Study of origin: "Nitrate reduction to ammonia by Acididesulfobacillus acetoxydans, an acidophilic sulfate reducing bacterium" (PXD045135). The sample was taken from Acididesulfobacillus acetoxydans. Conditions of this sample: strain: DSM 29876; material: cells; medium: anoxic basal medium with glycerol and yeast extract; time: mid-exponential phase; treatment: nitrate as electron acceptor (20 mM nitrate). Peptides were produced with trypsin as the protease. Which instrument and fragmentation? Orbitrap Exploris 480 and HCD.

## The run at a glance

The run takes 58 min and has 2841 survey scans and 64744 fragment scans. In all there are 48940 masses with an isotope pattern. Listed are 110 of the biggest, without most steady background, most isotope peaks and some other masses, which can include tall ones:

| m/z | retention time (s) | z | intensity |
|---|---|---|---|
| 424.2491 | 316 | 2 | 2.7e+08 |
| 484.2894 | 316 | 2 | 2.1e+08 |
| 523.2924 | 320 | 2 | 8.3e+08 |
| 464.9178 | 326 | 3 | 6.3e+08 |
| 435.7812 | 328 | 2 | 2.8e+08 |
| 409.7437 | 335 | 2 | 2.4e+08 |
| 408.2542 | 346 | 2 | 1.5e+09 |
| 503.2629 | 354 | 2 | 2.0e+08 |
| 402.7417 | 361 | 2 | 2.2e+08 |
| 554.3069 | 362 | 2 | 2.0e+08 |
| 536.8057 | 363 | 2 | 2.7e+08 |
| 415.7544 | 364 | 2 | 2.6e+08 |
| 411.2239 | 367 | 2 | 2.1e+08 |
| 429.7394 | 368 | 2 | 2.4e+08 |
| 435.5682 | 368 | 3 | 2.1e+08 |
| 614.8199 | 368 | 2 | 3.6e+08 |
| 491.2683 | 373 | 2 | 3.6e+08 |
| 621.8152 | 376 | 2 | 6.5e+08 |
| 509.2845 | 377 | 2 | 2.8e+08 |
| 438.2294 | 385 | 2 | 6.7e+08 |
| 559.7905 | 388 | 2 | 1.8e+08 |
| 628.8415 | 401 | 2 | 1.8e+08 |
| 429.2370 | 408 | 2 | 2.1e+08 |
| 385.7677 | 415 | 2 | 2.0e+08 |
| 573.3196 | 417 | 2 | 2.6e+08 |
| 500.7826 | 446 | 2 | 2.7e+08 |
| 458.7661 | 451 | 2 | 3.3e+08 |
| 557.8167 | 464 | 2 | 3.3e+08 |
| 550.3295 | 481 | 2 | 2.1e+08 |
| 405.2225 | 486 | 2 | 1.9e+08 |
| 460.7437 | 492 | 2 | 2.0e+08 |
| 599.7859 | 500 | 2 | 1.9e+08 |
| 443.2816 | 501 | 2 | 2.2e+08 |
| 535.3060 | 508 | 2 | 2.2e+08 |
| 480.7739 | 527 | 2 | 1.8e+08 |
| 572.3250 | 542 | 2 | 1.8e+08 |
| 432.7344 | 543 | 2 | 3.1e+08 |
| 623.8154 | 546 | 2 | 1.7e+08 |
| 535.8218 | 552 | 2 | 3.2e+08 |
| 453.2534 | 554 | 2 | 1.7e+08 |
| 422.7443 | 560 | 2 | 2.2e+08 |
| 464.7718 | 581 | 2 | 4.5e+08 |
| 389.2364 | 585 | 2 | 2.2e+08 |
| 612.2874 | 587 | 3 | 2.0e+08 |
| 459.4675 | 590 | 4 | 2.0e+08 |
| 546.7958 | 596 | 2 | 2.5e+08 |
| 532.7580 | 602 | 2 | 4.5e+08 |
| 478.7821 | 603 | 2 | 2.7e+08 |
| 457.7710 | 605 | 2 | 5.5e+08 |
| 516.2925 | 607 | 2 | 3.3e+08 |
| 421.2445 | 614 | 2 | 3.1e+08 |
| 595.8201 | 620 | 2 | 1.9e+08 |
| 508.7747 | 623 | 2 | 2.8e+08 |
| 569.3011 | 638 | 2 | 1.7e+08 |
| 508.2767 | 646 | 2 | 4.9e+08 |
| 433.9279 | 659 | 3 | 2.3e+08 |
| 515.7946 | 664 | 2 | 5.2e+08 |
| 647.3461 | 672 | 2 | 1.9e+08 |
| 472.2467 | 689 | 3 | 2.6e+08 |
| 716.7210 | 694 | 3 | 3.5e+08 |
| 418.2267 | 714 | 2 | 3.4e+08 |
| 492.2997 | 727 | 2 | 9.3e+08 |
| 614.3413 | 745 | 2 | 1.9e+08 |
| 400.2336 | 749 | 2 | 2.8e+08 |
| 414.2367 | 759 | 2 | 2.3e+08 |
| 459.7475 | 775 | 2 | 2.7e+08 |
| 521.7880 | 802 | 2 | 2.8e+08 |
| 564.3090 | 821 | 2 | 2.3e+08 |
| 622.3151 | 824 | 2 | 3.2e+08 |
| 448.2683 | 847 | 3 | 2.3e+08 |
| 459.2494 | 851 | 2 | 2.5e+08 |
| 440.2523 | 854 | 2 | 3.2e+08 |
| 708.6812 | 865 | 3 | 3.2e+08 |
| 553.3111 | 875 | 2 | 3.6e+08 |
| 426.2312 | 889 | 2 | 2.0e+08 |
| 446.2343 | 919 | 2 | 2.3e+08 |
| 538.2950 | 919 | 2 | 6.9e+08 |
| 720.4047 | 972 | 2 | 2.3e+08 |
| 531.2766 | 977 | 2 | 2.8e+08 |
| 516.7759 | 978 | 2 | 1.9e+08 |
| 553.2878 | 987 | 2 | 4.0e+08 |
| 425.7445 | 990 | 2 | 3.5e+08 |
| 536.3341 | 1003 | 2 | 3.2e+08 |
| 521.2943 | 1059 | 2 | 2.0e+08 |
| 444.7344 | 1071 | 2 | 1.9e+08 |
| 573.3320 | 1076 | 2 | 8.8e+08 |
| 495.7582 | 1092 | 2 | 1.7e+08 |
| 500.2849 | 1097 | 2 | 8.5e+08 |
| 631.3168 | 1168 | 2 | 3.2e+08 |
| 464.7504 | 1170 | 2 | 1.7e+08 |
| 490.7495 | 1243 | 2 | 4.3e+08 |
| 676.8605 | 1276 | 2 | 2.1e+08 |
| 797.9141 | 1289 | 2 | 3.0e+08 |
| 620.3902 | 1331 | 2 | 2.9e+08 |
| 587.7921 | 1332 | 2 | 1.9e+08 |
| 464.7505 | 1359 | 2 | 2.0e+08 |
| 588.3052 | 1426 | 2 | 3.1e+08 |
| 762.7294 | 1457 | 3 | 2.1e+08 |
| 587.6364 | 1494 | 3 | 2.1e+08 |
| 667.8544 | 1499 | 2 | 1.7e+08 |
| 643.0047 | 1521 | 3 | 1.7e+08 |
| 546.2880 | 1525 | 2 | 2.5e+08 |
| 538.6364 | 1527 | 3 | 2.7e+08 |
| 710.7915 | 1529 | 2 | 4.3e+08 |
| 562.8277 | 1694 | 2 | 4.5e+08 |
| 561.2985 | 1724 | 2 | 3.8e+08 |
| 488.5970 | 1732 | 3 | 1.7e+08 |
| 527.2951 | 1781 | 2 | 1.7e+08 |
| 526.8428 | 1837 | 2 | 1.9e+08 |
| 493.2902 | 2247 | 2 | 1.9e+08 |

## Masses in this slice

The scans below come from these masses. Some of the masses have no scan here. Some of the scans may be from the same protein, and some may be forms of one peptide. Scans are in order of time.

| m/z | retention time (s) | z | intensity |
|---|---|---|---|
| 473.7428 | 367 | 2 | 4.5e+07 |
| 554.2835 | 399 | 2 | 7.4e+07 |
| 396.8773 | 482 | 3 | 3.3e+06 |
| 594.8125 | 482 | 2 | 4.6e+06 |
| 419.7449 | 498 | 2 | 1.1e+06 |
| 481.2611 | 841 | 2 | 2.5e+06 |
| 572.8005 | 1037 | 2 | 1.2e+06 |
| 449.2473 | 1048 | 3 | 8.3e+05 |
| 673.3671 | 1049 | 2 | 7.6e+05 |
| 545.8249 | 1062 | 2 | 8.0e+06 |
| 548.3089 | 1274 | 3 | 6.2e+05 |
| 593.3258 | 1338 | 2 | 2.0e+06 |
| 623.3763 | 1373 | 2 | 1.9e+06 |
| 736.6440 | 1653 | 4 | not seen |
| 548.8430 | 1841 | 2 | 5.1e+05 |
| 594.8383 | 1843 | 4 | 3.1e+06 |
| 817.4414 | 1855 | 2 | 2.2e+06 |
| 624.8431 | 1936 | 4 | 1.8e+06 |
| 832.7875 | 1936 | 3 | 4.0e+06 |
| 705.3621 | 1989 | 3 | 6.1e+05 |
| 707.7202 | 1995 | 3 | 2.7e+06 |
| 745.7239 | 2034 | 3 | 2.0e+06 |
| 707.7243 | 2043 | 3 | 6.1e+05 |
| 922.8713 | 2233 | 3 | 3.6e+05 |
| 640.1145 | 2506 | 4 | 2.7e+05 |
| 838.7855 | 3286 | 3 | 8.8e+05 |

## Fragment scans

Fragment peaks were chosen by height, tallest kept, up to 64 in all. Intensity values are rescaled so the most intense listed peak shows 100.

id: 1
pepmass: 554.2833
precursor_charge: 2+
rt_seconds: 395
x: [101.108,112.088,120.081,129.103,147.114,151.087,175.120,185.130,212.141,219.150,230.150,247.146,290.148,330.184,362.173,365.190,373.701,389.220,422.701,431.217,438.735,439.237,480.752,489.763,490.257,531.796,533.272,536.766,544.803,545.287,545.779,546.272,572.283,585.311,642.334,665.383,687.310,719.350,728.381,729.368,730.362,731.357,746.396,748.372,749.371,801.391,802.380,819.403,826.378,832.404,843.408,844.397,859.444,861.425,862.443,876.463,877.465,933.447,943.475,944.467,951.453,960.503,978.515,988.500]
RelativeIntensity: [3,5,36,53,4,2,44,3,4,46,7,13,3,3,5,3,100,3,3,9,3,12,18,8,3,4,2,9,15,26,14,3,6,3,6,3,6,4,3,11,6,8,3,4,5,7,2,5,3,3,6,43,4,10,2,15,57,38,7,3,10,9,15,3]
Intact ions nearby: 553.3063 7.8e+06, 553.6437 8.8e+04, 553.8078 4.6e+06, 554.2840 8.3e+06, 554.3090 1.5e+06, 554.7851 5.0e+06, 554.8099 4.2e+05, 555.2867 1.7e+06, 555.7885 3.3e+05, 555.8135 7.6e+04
Peptide call: FVDSGGRVDR
Estimated confidence: near certain
Protein: Large ribosomal subunit protein bL31 (rpmE, A0A8S0W1R1)
Fragment matches:
m/z 112.088: imm R-NH3
m/z 120.081: imm F
m/z 175.120: y1
m/z 219.150: a2
m/z 247.146: b2
m/z 290.148: y2
m/z 330.184: y6^2
m/z 362.173: b3
m/z 365.190: y7-NH3^2
m/z 373.701: y7^2
m/z 389.220: y3
m/z 422.701: y8-NH3^2
m/z 431.217: y8^2
m/z 480.752: y9^2
m/z 545.287: parent-H2O^2
m/z 545.779: parent-NH3^2
m/z 585.311: y5-NH3
m/z 642.334: y6-NH3
m/z 719.350: b7
m/z 728.381: y7-H2O
m/z 729.368: y7-NH3
m/z 746.396: y7
m/z 801.391: b8-NH3
m/z 843.408: y8-H2O
m/z 844.397: y8-NH3
m/z 861.425: y8
m/z 933.447: b9
m/z 943.475: y9-NH3
m/z 960.503: y9

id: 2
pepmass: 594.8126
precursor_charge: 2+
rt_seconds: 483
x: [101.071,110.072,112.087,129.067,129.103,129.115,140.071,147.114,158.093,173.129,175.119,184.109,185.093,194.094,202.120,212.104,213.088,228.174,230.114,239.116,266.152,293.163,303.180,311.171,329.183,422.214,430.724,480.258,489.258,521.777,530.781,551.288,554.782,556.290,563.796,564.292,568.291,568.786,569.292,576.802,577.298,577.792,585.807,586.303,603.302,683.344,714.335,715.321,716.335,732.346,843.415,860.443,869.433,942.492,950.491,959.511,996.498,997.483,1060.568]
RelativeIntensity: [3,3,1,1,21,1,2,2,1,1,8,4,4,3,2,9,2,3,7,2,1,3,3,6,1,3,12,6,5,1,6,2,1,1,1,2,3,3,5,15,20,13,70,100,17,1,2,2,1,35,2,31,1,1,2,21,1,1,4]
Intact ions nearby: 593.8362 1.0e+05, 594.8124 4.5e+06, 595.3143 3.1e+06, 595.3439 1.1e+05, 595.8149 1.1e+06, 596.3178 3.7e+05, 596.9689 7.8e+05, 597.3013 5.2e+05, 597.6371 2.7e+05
Peptide call: QTVKENWQR
Estimated confidence: near certain
Protein: Bifunctional protein GlmU (glmU, A0A8S0WVV4)
Fragment matches:
m/z 101.071: a1
m/z 112.087: imm R-NH3
m/z 129.115: imm R
m/z 158.093: y1-NH3
m/z 175.119: y1
m/z 202.120: a2
m/z 212.104: b2-H2O
m/z 213.088: b2-NH3
m/z 228.174: int VK
m/z 230.114: b2
m/z 303.180: y2
m/z 311.171: b3-H2O
m/z 329.183: b3
m/z 422.214: y6-NH3^2
m/z 430.724: y6^2
m/z 480.258: y7^2
m/z 489.258: y3
m/z 521.777: y8-H2O^2
m/z 530.781: y8^2
m/z 569.292: b5-NH3
m/z 585.807: parent-H2O^2
m/z 586.303: parent-NH3^2
m/z 603.302: y4
m/z 683.344: b6-NH3
m/z 714.335: y5-H2O
m/z 715.321: y5-NH3
m/z 732.346: y5
m/z 843.415: y6-NH3
m/z 860.443: y6
m/z 959.511: y7
m/z 996.498: b8-H2O
m/z 997.483: b8-NH3
m/z 1060.568: y8

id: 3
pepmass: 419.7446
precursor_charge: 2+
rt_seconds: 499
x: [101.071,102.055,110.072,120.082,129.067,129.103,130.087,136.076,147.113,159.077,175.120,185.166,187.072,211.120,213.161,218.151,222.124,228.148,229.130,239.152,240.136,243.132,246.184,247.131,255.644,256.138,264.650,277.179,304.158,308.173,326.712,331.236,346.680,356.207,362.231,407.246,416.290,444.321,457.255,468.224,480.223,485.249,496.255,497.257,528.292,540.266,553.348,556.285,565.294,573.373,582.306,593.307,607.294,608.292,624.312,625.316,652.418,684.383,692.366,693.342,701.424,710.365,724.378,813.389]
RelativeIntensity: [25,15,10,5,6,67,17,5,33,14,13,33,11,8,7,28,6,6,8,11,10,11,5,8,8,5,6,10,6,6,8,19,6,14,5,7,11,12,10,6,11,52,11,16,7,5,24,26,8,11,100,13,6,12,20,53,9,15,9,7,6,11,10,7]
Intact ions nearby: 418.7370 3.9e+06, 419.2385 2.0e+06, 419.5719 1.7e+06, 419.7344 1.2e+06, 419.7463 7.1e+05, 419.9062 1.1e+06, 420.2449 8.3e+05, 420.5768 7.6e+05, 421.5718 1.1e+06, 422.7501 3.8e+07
Peptide call: DAVHGIVK
Estimated confidence: near certain
Protein: Acetaldehyde dehydrogenase (DEACI_1574, A0A8S0WXF1)
Fragment matches:
m/z 110.072: imm H
m/z 129.103: y1-H2O
m/z 130.087: y1-NH3
m/z 147.113: y1
m/z 159.077: a2
m/z 187.072: b2
m/z 246.184: y2
m/z 277.179: y5^2
m/z 308.173: int AVH
m/z 326.712: y6^2
m/z 362.231: y7^2
m/z 416.290: y4
m/z 480.223: b5
m/z 553.348: y5
m/z 593.307: b6
m/z 652.418: y6
Probably mixed in: ARQEAQEIIAK/3 at m/z 419.57, with y2 218.151, b2 228.148, y3 331.236, b3 356.207, y4 444.321, b4 485.249, b5 556.285, y6 701.424, b7 813.389

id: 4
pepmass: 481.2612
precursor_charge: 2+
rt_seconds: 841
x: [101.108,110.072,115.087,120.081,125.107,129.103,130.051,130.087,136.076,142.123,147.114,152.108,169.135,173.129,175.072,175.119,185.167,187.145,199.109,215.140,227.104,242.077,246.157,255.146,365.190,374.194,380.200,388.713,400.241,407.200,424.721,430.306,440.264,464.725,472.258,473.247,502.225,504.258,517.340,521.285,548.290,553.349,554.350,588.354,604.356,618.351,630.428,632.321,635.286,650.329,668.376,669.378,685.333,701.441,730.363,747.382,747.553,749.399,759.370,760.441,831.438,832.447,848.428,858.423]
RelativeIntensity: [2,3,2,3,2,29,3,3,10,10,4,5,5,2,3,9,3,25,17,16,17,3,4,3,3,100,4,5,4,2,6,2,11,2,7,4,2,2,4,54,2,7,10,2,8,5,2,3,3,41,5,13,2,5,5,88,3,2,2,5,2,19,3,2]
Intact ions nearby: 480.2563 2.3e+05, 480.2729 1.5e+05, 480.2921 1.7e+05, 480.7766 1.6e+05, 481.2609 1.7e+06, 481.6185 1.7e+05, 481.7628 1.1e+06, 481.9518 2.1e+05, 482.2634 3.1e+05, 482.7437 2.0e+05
Peptide call: LTPEFQAR
Estimated confidence: near certain
Protein: Cof protein (DEACI_0321, A0A8S0WKY3)
Fragment matches:
m/z 120.081: imm F
m/z 175.119: y1
m/z 187.145: a2
m/z 199.109: int TP
m/z 215.140: b2
m/z 227.104: int PE
m/z 246.157: y2
m/z 365.190: y6-H2O^2
m/z 374.194: y6^2
m/z 424.721: y7^2
m/z 472.258: parent-H2O^2
m/z 504.258: y4-NH3
m/z 521.285: y4
m/z 632.321: y5-H2O
m/z 650.329: y5
m/z 747.382: y6
m/z 848.428: y7

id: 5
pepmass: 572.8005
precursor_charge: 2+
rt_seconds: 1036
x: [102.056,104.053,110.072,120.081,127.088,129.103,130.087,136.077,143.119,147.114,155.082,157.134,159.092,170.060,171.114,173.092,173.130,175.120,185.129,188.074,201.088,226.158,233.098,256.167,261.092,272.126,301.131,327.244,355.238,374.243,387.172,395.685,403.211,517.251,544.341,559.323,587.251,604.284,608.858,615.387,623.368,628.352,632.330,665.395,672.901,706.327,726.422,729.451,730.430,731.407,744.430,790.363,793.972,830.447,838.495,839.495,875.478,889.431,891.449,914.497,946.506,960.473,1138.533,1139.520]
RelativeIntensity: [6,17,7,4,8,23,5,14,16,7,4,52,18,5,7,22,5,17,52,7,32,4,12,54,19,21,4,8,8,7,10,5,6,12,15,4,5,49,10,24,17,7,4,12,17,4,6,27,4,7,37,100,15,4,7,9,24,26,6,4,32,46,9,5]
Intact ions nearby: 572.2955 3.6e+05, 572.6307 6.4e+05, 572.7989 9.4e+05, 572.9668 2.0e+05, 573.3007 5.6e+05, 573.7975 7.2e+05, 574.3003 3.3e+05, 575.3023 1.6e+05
Peptide call: AIAVWSNGGNR
Estimated confidence: near certain
Protein: Stage 0 sporulation protein A homolog (DEACI_0919, A0A8S0XVE5)
Fragment matches:
m/z 143.119: int AV-CO
m/z 157.134: a2
m/z 159.092: imm W
m/z 171.114: int AV
m/z 175.120: y1
m/z 185.129: b2
m/z 256.167: b3
m/z 327.244: a4
m/z 355.238: b4
m/z 387.172: y7-NH3^2
m/z 395.685: y7^2
m/z 403.211: y4
m/z 517.251: y5
m/z 587.251: y6-NH3
m/z 604.284: y6
m/z 628.352: b6
m/z 790.363: y7
m/z 889.431: y8
m/z 960.473: y9

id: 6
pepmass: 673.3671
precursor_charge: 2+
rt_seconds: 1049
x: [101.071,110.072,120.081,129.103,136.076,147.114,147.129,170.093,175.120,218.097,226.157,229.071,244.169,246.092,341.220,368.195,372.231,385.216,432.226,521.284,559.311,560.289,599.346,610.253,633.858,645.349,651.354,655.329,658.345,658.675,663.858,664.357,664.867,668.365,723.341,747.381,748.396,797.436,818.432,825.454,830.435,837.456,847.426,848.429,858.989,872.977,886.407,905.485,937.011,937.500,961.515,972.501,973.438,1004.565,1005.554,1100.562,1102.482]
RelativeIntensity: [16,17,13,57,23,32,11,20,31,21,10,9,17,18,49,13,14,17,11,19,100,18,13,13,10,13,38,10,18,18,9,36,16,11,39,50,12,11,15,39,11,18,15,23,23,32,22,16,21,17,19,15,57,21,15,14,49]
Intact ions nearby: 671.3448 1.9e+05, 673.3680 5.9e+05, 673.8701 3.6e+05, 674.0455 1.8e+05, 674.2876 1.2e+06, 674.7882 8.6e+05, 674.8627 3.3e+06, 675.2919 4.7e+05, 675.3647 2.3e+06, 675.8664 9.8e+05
Compared with scan 4, this peptide measures about 384.21 Da heavier. Recurring here: that scan's y1, y4, y6 and y7. Moved by the same mass: that scan's b2 to 599.346 (b5 here).
Peptide call: LDRLTPEFQAR
Estimated confidence: near certain
Protein: Cof protein (DEACI_0321, A0A8S0WKY3)
Fragment matches:
m/z 101.071: imm Q
m/z 120.081: imm F
m/z 175.120: y1
m/z 368.195: b3-NH3
m/z 385.216: b3
m/z 521.284: y4
m/z 559.311: y9^2
m/z 599.346: b5
m/z 664.357: parent-H2O^2
m/z 747.381: y6
m/z 825.454: b7
m/z 848.429: y7
m/z 961.515: y8
m/z 1100.562: b9
Probably mixed in: NMESYYQEAGR/2 at m/z 674.29, with b2 246.092, y6 723.341, y7 886.407, y8 973.438, y9 1102.482

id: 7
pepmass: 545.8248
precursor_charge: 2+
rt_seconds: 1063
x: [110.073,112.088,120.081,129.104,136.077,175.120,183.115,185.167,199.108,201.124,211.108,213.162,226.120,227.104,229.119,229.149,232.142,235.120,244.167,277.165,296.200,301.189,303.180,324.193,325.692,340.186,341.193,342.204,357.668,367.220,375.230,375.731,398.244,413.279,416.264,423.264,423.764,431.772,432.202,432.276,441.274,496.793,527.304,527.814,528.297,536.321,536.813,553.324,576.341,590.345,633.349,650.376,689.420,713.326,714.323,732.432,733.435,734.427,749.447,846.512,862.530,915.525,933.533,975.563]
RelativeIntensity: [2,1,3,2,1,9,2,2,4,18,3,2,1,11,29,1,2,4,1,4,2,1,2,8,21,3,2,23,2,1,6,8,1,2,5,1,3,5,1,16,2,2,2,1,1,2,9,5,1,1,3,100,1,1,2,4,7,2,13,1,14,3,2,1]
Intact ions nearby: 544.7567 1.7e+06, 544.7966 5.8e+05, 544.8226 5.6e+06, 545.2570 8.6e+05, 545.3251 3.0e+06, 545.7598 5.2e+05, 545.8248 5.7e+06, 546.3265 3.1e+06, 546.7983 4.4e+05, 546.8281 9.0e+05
Peptide call: EVLVPHLAGR
Estimated confidence: near certain
Protein: Bifunctional protein GlmU (glmU, A0A8S0WVV4)
Fragment matches:
m/z 110.073: imm H
m/z 112.088: imm R-NH3
m/z 175.120: y1
m/z 185.167: int VL-CO
m/z 201.124: a2
m/z 211.108: b2-H2O
m/z 213.162: int VL
m/z 229.119: b2
m/z 232.142: y2
m/z 235.120: int PH
m/z 277.165: y5^2
m/z 303.180: y3
m/z 324.193: b3-H2O
m/z 325.692: y6^2
m/z 342.204: b3
m/z 375.230: y7^2
m/z 413.279: a4
m/z 416.264: y4
m/z 423.264: b4-H2O
m/z 431.772: y8^2
m/z 441.274: b4
m/z 536.813: parent-H2O^2
m/z 553.324: y5
m/z 633.349: y6-NH3
m/z 650.376: y6
m/z 749.447: y7
m/z 862.530: y8

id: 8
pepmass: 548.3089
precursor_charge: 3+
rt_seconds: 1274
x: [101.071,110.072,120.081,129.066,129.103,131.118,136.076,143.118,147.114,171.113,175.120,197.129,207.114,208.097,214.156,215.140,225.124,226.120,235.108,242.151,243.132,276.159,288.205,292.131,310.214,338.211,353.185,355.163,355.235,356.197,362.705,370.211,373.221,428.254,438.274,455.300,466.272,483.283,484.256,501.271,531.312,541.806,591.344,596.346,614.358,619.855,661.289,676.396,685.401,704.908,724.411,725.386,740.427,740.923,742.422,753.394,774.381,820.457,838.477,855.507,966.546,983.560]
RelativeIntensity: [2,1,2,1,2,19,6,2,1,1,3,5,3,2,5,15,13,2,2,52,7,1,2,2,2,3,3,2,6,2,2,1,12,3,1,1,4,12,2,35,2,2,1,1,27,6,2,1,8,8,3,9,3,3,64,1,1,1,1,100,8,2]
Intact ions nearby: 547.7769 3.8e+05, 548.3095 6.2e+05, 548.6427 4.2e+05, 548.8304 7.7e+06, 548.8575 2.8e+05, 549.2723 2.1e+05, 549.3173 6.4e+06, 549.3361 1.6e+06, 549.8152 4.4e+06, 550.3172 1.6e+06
Peptide call: YAGLGVAVGNARPEIR
Estimated confidence: very likely
Protein: Cof protein (DEACI_0321, A0A8S0WKY3)
Fragment matches:
m/z 136.076: imm Y
m/z 175.120: y1
m/z 207.114: a2
m/z 235.108: b2
m/z 288.205: y2
m/z 292.131: b3
m/z 541.806: y10^2
m/z 591.344: y11^2
m/z 619.855: y12^2
m/z 676.396: y13^2
m/z 704.908: y14^2
m/z 724.411: y6-NH3
m/z 740.427: y15^2
m/z 740.923: y15^2+i

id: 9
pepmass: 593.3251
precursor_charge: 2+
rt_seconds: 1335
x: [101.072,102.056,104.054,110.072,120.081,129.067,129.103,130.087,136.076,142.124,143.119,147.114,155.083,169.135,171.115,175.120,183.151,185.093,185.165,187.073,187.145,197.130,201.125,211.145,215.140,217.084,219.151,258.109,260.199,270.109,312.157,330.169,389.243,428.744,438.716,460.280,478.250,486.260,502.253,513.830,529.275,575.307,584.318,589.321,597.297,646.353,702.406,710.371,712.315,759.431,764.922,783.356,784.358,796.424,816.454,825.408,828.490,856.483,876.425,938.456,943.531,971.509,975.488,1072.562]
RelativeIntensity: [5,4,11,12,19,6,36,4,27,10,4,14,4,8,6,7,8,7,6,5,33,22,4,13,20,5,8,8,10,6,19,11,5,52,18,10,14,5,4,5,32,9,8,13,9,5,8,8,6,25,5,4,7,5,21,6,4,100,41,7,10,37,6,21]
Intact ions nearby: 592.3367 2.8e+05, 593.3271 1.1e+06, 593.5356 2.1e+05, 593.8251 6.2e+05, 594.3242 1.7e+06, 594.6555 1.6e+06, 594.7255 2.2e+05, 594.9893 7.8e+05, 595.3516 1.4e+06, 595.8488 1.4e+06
Peptide call: LTDPGLEAELK
Estimated confidence: near certain
Protein: Cell division protein FtsQ (DEACI_0185, A0A8S0WQV4)
Fragment matches:
m/z 102.056: imm E
m/z 129.103: y1-H2O
m/z 130.087: y1-NH3
m/z 143.119: int GL-CO
m/z 147.114: y1
m/z 155.083: int PG
m/z 171.115: int GL
m/z 187.145: a2
m/z 197.130: b2-H2O
m/z 215.140: b2
m/z 217.084: int TD
m/z 260.199: y2
m/z 270.109: int DPG
m/z 312.157: b3-H2O
m/z 330.169: b3
m/z 389.243: y3
m/z 428.744: y8^2
m/z 460.280: y4
m/z 486.260: y9^2
m/z 584.318: parent-H2O^2
m/z 589.321: y5
m/z 597.297: int PGLEAE
m/z 702.406: y6
m/z 759.431: y7
m/z 856.483: y8
m/z 971.509: y9
m/z 1072.562: y10

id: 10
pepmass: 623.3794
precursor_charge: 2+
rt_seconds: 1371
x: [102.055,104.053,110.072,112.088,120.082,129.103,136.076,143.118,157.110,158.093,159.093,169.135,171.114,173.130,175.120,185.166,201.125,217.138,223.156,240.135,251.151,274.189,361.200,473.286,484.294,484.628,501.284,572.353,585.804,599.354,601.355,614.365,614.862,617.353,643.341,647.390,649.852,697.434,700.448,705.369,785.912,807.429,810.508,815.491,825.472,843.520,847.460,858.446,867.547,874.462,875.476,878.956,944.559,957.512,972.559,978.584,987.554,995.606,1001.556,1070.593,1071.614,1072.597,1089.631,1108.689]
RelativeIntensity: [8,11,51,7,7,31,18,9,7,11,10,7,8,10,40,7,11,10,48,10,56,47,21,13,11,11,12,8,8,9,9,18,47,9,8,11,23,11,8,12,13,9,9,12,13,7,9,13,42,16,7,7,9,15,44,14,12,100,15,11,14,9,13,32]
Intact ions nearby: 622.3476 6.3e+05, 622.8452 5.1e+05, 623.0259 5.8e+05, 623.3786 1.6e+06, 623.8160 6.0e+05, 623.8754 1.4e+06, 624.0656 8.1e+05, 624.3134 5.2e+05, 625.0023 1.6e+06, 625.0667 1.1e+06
Peptide call: HLQGLLQIAPR
Estimated confidence: near certain
Protein: Carbamoyltransferase (DEACI_1593, A0A8S0W3G1)
Fragment matches:
m/z 110.072: imm H
m/z 112.088: imm R-NH3
m/z 143.118: int GL-CO
m/z 157.110: y1-H2O
m/z 158.093: y1-NH3
m/z 171.114: int GL
m/z 175.120: y1
m/z 223.156: a2
m/z 251.151: b2
m/z 361.200: b3-H2O
m/z 614.365: parent-H2O^2
m/z 614.862: parent-NH3^2
m/z 697.434: y6
m/z 867.547: y8
m/z 978.584: y9-NH3
m/z 995.606: y9
m/z 1108.689: y10
Probably mixed in: LMWDKVGIQR/2 at m/z 623.35, with y4 473.286, y5 572.353, y6 700.448, y8 1001.556

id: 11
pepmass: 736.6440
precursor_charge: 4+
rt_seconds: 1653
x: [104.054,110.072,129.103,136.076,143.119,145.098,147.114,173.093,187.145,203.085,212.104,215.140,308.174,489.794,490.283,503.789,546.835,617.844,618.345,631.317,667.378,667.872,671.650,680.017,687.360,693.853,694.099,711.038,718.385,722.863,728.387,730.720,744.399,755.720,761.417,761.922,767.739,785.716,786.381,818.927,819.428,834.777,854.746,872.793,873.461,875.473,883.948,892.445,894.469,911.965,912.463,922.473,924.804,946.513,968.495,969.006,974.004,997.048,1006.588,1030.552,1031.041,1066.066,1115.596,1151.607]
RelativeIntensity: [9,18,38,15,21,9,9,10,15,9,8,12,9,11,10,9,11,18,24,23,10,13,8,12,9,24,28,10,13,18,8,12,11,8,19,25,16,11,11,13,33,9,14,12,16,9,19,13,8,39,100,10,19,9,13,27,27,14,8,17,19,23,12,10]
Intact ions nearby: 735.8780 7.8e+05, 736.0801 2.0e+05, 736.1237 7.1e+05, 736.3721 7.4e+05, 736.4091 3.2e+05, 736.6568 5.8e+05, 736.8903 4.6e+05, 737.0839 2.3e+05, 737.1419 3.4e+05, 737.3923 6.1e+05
Peptide call: VAHTVAKDALIGEDSTVGPFAYLRPGTR via the M+2 peak
Estimated confidence: very likely
Protein: Bifunctional protein GlmU (glmU, A0A8S0WVV4)
Fragment matches:
m/z 110.072: imm H
m/z 136.076: imm Y
m/z 143.119: a2
m/z 308.174: b3
m/z 490.283: b5-H2O
m/z 503.789: b10^2
m/z 617.844: y11^2
m/z 618.345: y11^2+i
m/z 667.378: y12^2
m/z 761.417: y14^2
m/z 761.922: y14^2+i
m/z 818.927: y15^2
m/z 819.428: y15^2+i
m/z 875.473: b9-H2O
m/z 911.965: y17^2
m/z 912.463: y17^2+i

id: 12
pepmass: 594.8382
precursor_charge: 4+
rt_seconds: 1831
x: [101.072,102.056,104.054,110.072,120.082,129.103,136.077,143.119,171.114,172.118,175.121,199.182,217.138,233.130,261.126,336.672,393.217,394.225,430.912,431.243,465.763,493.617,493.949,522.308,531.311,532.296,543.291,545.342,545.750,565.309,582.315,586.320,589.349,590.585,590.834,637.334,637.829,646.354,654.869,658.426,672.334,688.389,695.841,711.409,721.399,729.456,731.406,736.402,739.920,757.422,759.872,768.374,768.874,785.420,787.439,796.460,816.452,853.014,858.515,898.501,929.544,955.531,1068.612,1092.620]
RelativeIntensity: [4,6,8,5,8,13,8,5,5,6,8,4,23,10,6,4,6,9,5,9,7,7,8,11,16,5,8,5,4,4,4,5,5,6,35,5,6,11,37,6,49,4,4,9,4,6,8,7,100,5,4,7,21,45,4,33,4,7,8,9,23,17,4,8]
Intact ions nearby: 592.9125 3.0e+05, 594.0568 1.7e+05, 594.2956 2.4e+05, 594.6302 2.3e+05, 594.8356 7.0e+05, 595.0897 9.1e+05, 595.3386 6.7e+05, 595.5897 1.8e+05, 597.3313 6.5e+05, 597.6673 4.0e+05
Peptide call: VRDTAELLGIQHLLERPPYR
Estimated confidence: near certain
Protein: ABC transporter (DEACI_1323, A0A8S0X4A8)
Fragment matches:
m/z 101.072: imm Q
m/z 102.056: imm E
m/z 110.072: imm H
m/z 120.082: b2-NH3^2
m/z 136.077: imm Y
m/z 143.119: int LG-CO
m/z 171.114: int LG
m/z 175.121: y1
m/z 233.130: int PY-CO
m/z 261.126: int PY
m/z 336.672: b6^2
m/z 393.217: b7^2
m/z 394.225: y9^3
m/z 465.763: y7^2
m/z 493.617: y12^3
m/z 493.949: y12^3+i
m/z 522.308: y8^2
m/z 531.311: y13^3
m/z 532.296: y4
m/z 543.291: b5
m/z 582.315: y9-NH3^2
m/z 590.585: parent-NH3^4
m/z 590.834: y9^2
m/z 646.354: y10-NH3^2
m/z 654.869: y10^2
m/z 672.334: b6
m/z 688.389: y5
m/z 711.409: y11^2
m/z 731.406: y12-NH3^2
m/z 739.920: y12^2
m/z 757.422: a7
m/z 785.420: b7
m/z 796.460: y13^2
m/z 853.014: y14^2
m/z 898.501: b8
m/z 955.531: b9
m/z 1068.612: b10
m/z 1092.620: b19-H2O^2

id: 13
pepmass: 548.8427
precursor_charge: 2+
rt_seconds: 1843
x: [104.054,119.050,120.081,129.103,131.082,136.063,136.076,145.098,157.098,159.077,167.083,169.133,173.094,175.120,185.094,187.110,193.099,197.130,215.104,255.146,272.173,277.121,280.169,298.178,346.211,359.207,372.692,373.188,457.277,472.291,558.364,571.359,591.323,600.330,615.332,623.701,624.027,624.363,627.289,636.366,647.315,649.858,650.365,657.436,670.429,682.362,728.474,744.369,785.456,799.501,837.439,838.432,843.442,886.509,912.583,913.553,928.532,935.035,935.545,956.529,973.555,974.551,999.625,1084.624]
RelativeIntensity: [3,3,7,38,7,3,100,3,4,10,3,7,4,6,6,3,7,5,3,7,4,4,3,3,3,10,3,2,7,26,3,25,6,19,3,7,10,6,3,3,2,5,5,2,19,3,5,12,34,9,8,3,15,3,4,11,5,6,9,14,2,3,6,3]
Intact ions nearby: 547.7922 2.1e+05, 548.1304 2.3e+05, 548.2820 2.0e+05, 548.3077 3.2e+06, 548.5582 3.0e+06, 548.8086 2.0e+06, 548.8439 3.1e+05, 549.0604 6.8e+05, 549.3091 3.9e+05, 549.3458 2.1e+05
Peptide call: PSLAAVVLAAGK
Estimated confidence: very likely
Protein: Bifunctional protein GlmU (glmU, A0A8S0WVV4)
Fragment matches:
m/z 129.103: y1-H2O
m/z 157.098: a2
m/z 167.083: b2-H2O
m/z 185.094: b2
m/z 187.110: y2-NH3
m/z 280.169: b3-H2O
m/z 298.178: b3
m/z 346.211: y4
m/z 558.364: y6
m/z 657.436: y7
m/z 728.474: y8
m/z 799.501: y9
m/z 912.583: y10
m/z 999.625: y11
Probably mixed in: TGYPVFRDEVLKDVVLSPR/4 at m/z 548.31, with b2 159.077, y1 175.120, y2 272.173, y3 359.207, y4 472.291, y5 571.359, y6 670.429, y7 785.456, y8 913.553

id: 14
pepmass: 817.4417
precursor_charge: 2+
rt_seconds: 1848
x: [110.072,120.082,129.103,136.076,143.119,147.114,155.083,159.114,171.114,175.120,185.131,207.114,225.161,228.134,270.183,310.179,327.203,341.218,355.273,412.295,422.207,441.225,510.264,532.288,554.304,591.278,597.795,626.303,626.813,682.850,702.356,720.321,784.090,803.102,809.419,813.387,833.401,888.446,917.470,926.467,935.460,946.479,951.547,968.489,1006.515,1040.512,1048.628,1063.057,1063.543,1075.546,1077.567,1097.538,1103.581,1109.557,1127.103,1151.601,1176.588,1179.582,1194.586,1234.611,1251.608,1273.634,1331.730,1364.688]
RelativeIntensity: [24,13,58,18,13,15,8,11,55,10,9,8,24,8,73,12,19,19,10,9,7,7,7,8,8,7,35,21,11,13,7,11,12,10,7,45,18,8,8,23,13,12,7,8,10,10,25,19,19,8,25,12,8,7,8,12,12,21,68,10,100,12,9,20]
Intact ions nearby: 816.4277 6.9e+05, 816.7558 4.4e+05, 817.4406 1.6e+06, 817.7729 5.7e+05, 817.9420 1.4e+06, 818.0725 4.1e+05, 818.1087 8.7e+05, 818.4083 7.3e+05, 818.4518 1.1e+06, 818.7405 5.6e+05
Peptide call: VAVIGPGNIGSDLMYK
Estimated confidence: near certain
Protein: Acetaldehyde dehydrogenase (DEACI_1574, A0A8S0WXF1)
Fragment matches:
m/z 129.103: y1-H2O
m/z 136.076: imm Y
m/z 143.119: a2
m/z 147.114: y1
m/z 155.083: int GP
m/z 171.114: b2
m/z 228.134: int NI
m/z 270.183: b3
m/z 310.179: y2
m/z 341.218: int AVIG
m/z 441.225: y3
m/z 554.304: y4
m/z 597.795: y11^2
m/z 626.303: y12^2
m/z 682.850: y13^2
m/z 813.387: y7
m/z 926.467: y8
m/z 1040.512: y9
m/z 1063.543: b12-NH3
m/z 1097.538: y10
m/z 1176.588: y11-H2O
m/z 1194.586: y11
m/z 1251.608: y12
m/z 1364.688: y13
Probably mixed in: AYTTRVGEGPFPTELLEETGER/3 at m/z 818.07, with y1 175.120, y5 591.278, y6 720.321, y7 833.401, b9 935.460, b11 1179.582, y11 1273.634

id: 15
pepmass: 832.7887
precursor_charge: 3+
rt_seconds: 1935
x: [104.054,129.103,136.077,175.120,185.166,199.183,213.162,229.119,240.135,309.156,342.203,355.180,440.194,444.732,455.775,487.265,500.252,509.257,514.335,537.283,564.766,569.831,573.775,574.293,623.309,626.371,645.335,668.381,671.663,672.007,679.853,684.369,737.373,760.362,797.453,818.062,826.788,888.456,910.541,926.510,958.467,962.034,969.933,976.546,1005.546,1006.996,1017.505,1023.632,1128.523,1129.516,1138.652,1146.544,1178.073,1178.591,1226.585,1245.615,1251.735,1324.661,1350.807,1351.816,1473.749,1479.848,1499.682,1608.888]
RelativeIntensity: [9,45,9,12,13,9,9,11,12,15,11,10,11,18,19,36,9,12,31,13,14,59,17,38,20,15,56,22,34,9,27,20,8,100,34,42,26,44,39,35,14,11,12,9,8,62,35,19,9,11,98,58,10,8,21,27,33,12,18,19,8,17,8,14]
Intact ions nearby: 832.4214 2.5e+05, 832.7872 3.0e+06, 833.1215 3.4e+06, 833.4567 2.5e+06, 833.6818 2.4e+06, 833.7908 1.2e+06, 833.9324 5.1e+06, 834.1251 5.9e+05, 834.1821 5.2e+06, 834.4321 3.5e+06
Peptide call: IIRDGEILLDIVEEKDASPSQR
Estimated confidence: near certain
Protein: Bifunctional protein GlmU (glmU, A0A8S0WVV4)
Fragment matches:
m/z 175.120: y1
m/z 185.166: int IV-CO
m/z 199.183: a2
m/z 213.162: int IV
m/z 229.119: int LD
m/z 342.203: int LLD
m/z 444.732: y8^2
m/z 455.775: b8^2
m/z 487.265: y4
m/z 500.252: y9-H2O^2
m/z 509.257: y9^2
m/z 564.766: y10-H2O^2
m/z 569.831: b10^2
m/z 573.775: y10^2
m/z 574.293: y5
m/z 623.309: y11^2
m/z 626.371: b11^2
m/z 645.335: y6
m/z 679.853: y12^2
m/z 684.369: b6
m/z 737.373: y13^2
m/z 760.362: y7
m/z 797.453: b7
m/z 826.788: parent-H2O^3
m/z 888.456: y8
m/z 910.541: b8
m/z 926.510: b16^2
m/z 962.034: b17^2
m/z 1005.546: b18^2
m/z 1017.505: y9
m/z 1023.632: b9
m/z 1128.523: y10-H2O
m/z 1129.516: y10-NH3
m/z 1138.652: b10
m/z 1146.544: y10
m/z 1245.615: y11
m/z 1251.735: b11
m/z 1350.807: b12
m/z 1351.816: b12+i
m/z 1479.848: b13
m/z 1608.888: b14

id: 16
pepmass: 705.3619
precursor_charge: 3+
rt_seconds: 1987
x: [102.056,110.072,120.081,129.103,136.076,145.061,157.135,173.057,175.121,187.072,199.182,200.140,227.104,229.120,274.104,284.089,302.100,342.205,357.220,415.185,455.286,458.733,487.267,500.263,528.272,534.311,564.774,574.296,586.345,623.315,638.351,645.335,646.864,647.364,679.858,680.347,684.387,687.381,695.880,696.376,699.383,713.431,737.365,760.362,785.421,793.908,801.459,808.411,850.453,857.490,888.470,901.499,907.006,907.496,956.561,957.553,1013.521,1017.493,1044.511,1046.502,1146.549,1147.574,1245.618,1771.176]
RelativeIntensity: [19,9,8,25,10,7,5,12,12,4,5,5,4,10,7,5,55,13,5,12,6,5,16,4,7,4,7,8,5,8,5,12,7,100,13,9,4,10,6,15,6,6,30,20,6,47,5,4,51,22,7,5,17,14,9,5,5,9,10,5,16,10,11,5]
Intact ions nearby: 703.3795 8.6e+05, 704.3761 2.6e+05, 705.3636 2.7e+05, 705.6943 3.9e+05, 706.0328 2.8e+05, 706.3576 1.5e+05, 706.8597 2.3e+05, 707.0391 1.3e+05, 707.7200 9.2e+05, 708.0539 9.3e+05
Compared with scan 15, this peptide measures about 382.28 Da lighter. Shared peaks include that scan's y7, y8, y9, y10, y11, y11^2, y12^2 and y13^2. Shifted by that mass: that scan's b8 to 528.272 (b5 here).
Peptide call: DGEILLDIVEEKDASPSQR
Estimated confidence: near certain
Protein: Bifunctional protein GlmU (glmU, A0A8S0WVV4)
Fragment matches:
m/z 102.056: imm E
m/z 145.061: a2
m/z 173.057: b2
m/z 175.121: y1
m/z 187.072: int GE
m/z 229.120: int LD
m/z 274.104: a3
m/z 284.089: b3-H2O
m/z 302.100: b3
m/z 342.205: int LLD
m/z 415.185: b4
m/z 455.286: int ILLD
m/z 487.267: y4
m/z 528.272: b5
m/z 564.774: y10-H2O^2
m/z 574.296: y5
m/z 623.315: y11^2
m/z 645.335: y6
m/z 679.858: y12^2
m/z 737.365: y13^2
m/z 760.362: y7
m/z 793.908: y14^2
m/z 850.453: y15^2
m/z 888.470: y8
m/z 907.006: y16^2
m/z 1017.493: y9
m/z 1146.549: y10
m/z 1245.618: y11

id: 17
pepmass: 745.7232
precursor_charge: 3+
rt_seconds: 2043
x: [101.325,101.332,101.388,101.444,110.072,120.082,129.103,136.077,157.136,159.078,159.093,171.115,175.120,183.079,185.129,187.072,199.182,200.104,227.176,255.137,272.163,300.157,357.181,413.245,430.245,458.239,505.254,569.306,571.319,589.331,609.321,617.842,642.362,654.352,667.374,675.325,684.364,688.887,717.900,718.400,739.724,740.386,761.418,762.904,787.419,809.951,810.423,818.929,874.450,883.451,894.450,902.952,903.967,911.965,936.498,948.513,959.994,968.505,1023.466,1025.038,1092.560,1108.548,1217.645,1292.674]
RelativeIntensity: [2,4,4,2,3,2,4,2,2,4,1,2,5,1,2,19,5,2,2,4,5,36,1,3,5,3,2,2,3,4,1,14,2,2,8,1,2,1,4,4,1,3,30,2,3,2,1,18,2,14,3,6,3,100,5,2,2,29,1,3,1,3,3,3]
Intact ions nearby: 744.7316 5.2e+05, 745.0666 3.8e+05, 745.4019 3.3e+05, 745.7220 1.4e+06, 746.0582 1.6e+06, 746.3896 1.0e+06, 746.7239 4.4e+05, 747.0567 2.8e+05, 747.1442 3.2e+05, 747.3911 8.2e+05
Peptide call: DALIGEDSTVGPFAYLRPGTR
Estimated confidence: near certain
Protein: Bifunctional protein GlmU (glmU, A0A8S0WVV4)
Fragment matches:
m/z 120.082: imm F
m/z 136.077: imm Y
m/z 157.136: int AL-CO
m/z 159.078: a2
m/z 171.115: int IG
m/z 175.120: y1
m/z 185.129: int AL
m/z 187.072: b2
m/z 199.182: int LI-CO
m/z 227.176: int LI
m/z 272.163: a3
m/z 300.157: b3
m/z 413.245: b4
m/z 430.245: y4
m/z 589.331: y10^2
m/z 617.842: y11^2
m/z 667.374: y12^2
m/z 717.900: y13^2
m/z 718.400: y13^2+i
m/z 739.724: parent-H2O^3
m/z 761.418: y14^2
m/z 810.423: y15-NH3^2
m/z 818.929: y15^2
m/z 874.450: y16-H2O^2
m/z 883.451: y16^2
m/z 894.450: b17-H2O^2
m/z 902.952: y17-H2O^2
m/z 911.965: y17^2
m/z 959.994: y18-NH3^2
m/z 968.505: y18^2
m/z 1025.038: y19^2
m/z 1217.645: y11-NH3

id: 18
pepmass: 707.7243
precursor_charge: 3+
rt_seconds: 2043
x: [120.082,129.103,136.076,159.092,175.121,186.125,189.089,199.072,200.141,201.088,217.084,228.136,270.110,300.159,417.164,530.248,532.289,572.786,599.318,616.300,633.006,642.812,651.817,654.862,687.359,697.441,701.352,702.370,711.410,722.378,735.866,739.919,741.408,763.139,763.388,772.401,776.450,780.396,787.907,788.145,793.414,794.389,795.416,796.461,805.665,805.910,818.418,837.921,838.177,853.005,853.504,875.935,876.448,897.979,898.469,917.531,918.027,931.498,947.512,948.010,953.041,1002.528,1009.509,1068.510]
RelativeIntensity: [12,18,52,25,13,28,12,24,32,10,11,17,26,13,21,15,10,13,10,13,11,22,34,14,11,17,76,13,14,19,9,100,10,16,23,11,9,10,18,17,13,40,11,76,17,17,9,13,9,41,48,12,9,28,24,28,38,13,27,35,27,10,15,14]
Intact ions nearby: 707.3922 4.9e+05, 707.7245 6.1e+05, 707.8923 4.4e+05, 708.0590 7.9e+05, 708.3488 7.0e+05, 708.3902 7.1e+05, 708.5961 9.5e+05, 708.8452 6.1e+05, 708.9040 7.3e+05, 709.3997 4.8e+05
Compared with scan 12, this peptide measures about 255.17 Da lighter. The peaks in common include that scan's y1, y4, y10^2, y11^2, y12^2, y13^2 and y14^2. Moved by the same mass: scan 12's b6 to 417.164 (b4 here), b7 to 530.248 (b5 here).
Peptide call: DTAELLGIQHLLERPPYR
Estimated confidence: near certain
Protein: ABC transporter (DEACI_1323, A0A8S0X4A8)
Fragment matches:
m/z 136.076: imm Y
m/z 175.121: y1
m/z 189.089: a2
m/z 199.072: b2-H2O
m/z 217.084: b2
m/z 270.110: b3-H2O
m/z 417.164: b4
m/z 530.248: b5
m/z 532.289: y4
m/z 654.862: y10^2
m/z 711.410: y11^2
m/z 739.919: y12^2
m/z 796.461: y13^2
m/z 853.005: y14^2
m/z 853.504: y14^2+i
m/z 917.531: y15^2
m/z 918.027: y15^2+i
m/z 953.041: y16^2

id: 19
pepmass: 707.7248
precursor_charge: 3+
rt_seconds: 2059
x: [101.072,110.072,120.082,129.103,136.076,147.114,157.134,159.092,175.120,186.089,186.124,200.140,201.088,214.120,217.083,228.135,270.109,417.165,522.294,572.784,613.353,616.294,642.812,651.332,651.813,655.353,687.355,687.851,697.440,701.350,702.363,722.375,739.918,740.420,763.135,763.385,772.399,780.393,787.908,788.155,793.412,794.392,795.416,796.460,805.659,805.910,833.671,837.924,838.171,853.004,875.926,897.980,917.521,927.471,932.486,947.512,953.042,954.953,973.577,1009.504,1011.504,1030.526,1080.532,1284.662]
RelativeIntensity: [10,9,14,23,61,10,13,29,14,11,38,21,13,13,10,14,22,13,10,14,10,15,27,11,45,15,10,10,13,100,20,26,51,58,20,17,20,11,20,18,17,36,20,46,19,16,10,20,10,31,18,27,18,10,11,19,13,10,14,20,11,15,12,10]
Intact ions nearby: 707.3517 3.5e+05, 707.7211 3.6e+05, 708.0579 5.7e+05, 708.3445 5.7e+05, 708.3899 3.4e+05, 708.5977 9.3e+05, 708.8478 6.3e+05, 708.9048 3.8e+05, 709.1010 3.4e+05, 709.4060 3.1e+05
Same precursor as scan 18 and at about the same time. The peaks in common include scan 18's b2, b4, y1, y12^2, y13^2, y14^2, y15^2 and y16^2.
Peptide call: DTAELLGIQHLLERPPYR
Estimated confidence: very likely
Protein: ABC transporter (DEACI_1323, A0A8S0X4A8)
Fragment matches:
m/z 101.072: imm Q
m/z 110.072: imm H
m/z 136.076: imm Y
m/z 175.120: y1
m/z 217.083: b2
m/z 270.109: b3-H2O
m/z 417.165: b4
m/z 739.918: y12^2
m/z 740.420: y12^2+i
m/z 796.460: y13^2
m/z 853.004: y14^2
m/z 917.521: y15^2
m/z 953.042: y16^2
Probably mixed in: AGGRIPENPHDSAVWYADTAAEFEVK/4 at m/z 708.34, with y1 147.114, b3 186.089, y4 522.294, y6 722.375, y7 793.412, b8 795.416, y10 1080.532

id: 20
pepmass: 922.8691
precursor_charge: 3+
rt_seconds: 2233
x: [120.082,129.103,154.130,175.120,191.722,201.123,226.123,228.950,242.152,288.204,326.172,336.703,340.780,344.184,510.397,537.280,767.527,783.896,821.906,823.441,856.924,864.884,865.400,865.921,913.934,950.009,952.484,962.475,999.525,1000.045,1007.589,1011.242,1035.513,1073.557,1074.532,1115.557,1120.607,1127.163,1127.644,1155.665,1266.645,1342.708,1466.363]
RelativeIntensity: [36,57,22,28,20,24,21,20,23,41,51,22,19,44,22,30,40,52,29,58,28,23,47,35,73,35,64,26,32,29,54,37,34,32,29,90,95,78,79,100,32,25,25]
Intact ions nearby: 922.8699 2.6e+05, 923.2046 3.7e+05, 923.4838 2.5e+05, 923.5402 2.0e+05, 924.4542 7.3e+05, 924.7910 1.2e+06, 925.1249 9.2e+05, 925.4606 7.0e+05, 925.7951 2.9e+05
Peptide call: ETLLGPAAPIVILETKPGAVPENLAPR
Estimated confidence: toss-up
Protein: Carbamoyltransferase (DEACI_1593, A0A8S0W3G1), if the peptide is right
Fragment matches:
m/z 175.120: y1
m/z 326.172: b3-H2O
m/z 344.184: b3
m/z 1007.589: y19^2
m/z 1120.607: y11
m/z 1127.163: y22^2
m/z 1155.665: y23^2

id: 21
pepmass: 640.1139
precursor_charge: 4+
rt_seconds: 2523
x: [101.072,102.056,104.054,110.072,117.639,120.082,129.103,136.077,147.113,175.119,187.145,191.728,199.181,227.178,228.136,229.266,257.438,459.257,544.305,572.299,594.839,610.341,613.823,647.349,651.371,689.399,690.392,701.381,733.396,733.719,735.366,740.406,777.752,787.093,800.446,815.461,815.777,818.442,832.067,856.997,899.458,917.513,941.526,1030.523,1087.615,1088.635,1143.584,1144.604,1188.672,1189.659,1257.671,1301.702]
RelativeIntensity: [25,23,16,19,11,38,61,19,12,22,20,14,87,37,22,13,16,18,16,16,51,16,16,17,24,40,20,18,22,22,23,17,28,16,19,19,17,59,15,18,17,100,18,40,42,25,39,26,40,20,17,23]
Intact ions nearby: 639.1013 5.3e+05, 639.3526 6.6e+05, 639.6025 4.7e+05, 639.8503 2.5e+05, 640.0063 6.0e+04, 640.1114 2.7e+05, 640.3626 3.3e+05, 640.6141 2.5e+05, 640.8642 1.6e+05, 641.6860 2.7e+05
Peptide call: ILNSDRLEMALLTGIVESEGIKR
Estimated confidence: very likely
Protein: Acetaldehyde dehydrogenase (DEACI_1574, A0A8S0WXF1)
Fragment matches:
m/z 102.056: imm E
m/z 104.054: imm M
m/z 175.119: y1
m/z 199.181: a2
m/z 227.178: b2
m/z 228.136: int LN
m/z 459.257: y8^2
m/z 544.305: y10^2
m/z 572.299: b10^2
m/z 594.839: y11^2
m/z 651.371: y12^2
m/z 689.399: y6
m/z 777.752: y21^3
m/z 800.446: y15-NH3^2
m/z 815.461: y22^3
m/z 818.442: y7
m/z 917.513: y8
m/z 941.526: b8
m/z 1087.615: y10
m/z 1143.584: b10
m/z 1188.672: y11

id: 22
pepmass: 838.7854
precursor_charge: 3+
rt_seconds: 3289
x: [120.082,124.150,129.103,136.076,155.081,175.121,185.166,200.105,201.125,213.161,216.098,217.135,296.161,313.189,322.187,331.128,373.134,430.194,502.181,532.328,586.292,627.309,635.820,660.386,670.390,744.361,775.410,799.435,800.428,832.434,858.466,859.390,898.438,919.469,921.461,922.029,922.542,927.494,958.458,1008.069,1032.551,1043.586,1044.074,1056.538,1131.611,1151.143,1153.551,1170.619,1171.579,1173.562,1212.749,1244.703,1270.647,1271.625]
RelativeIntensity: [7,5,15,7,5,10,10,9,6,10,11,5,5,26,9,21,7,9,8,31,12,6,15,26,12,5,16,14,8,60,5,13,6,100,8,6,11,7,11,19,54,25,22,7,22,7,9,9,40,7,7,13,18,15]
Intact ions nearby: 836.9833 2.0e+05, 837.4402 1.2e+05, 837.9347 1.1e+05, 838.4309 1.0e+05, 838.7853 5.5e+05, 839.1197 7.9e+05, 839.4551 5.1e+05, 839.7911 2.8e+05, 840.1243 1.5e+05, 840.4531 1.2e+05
Peptide call: QALPFLEGAEDVLVLSGDQPLFR
Estimated confidence: near certain
Protein: Bifunctional protein GlmU (glmU, A0A8S0WVV4)
Fragment matches:
m/z 120.082: imm F
m/z 175.121: y1
m/z 185.166: int VL-CO
m/z 200.105: b2
m/z 201.125: int LS
m/z 213.161: int VL
m/z 296.161: b3-NH3
m/z 313.189: b3
m/z 322.187: y2
m/z 373.134: int GAED
m/z 532.328: y4
m/z 660.386: y5
m/z 670.390: b6
m/z 775.410: y6
m/z 799.435: b7
m/z 832.434: y7
m/z 858.466: y16^2
m/z 919.469: y8
m/z 927.494: b9
m/z 1032.551: y9
m/z 1056.538: b10
m/z 1131.611: y10
m/z 1153.551: b11-H2O
m/z 1171.579: b11
m/z 1244.703: y11
m/z 1270.647: b12

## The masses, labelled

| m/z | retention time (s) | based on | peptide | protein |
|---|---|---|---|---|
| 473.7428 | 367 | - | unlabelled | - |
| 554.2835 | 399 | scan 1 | FVDSGGRVDR | rpmE |
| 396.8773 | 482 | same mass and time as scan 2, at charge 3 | QTVKENWQR | glmU |
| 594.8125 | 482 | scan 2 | QTVKENWQR | glmU |
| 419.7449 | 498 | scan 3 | DAVHGIVK | Acetaldehyde dehydrogenase (A0A8S0WXF1) |
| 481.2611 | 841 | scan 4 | LTPEFQAR | Cof protein (A0A8S0WKY3) |
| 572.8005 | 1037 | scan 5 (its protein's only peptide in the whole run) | AIAVWSNGGNR | Stage 0 sporulation protein A homolog (A0A8S0XVE5) (rests on one peptide) |
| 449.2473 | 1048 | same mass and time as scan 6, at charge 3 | LDRLTPEFQAR | Cof protein (A0A8S0WKY3) |
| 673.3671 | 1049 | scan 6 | LDRLTPEFQAR | Cof protein (A0A8S0WKY3) |
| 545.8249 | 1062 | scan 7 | EVLVPHLAGR | glmU |
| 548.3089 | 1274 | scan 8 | YAGLGVAVGNARPEIR | Cof protein (A0A8S0WKY3) |
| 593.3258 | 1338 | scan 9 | LTDPGLEAELK | Cell division protein FtsQ (A0A8S0WQV4) |
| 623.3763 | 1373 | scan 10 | HLQGLLQIAPR | Carbamoyltransferase (A0A8S0W3G1) |
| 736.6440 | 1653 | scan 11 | VAHTVAKDALIGEDSTVGPFAYLRPGTR via the M+2 peak | glmU |
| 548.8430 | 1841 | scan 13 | PSLAAVVLAAGK | glmU |
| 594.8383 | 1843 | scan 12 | VRDTAELLGIQHLLERPPYR | ABC transporter (A0A8S0X4A8) |
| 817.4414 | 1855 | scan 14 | VAVIGPGNIGSDLMYK | Acetaldehyde dehydrogenase (A0A8S0WXF1) |
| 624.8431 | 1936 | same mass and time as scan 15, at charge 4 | IIRDGEILLDIVEEKDASPSQR | glmU |
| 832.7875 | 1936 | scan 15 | IIRDGEILLDIVEEKDASPSQR | glmU |
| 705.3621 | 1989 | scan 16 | DGEILLDIVEEKDASPSQR | glmU |
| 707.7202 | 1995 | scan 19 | DTAELLGIQHLLERPPYR | ABC transporter (A0A8S0X4A8) |
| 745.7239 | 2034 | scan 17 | DALIGEDSTVGPFAYLRPGTR | glmU |
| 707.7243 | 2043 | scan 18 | DTAELLGIQHLLERPPYR | ABC transporter (A0A8S0X4A8) |
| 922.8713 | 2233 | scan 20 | ETLLGPAAPIVILETKPGAVPENLAPR (uncertain) | Carbamoyltransferase (A0A8S0W3G1), if the peptide is right |
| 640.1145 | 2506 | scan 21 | ILNSDRLEMALLTGIVESEGIKR | Acetaldehyde dehydrogenase (A0A8S0WXF1) |
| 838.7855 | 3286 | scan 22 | QALPFLEGAEDVLVLSGDQPLFR | glmU |

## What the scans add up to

- Scans 2, 7, 11, 13, 15, 16, 17 and 22: 8 peptides of Bifunctional protein GlmU (glmU, A0A8S0WVV4). These scans cover residues 2-13, 58-67, 85-107, 141-162, 308-335 and 441-449 of its 453 residues.
- Scans 3, 14 and 21: 3 peptides of Acetaldehyde dehydrogenase (DEACI_1574, A0A8S0WXF1). These scans cover residues 6-44 and 217-224 of its 291 residues.
- Scans 4, 6 and 8: 3 peptides of Cof protein (DEACI_0321, A0A8S0WKY3). These scans cover residues 160-170 and 227-242 of its 273 residues.
- Scans 12, 18 and 19: 2 peptides of ABC transporter (DEACI_1323, A0A8S0X4A8). These scans cover residues 128-147 of its 263 residues.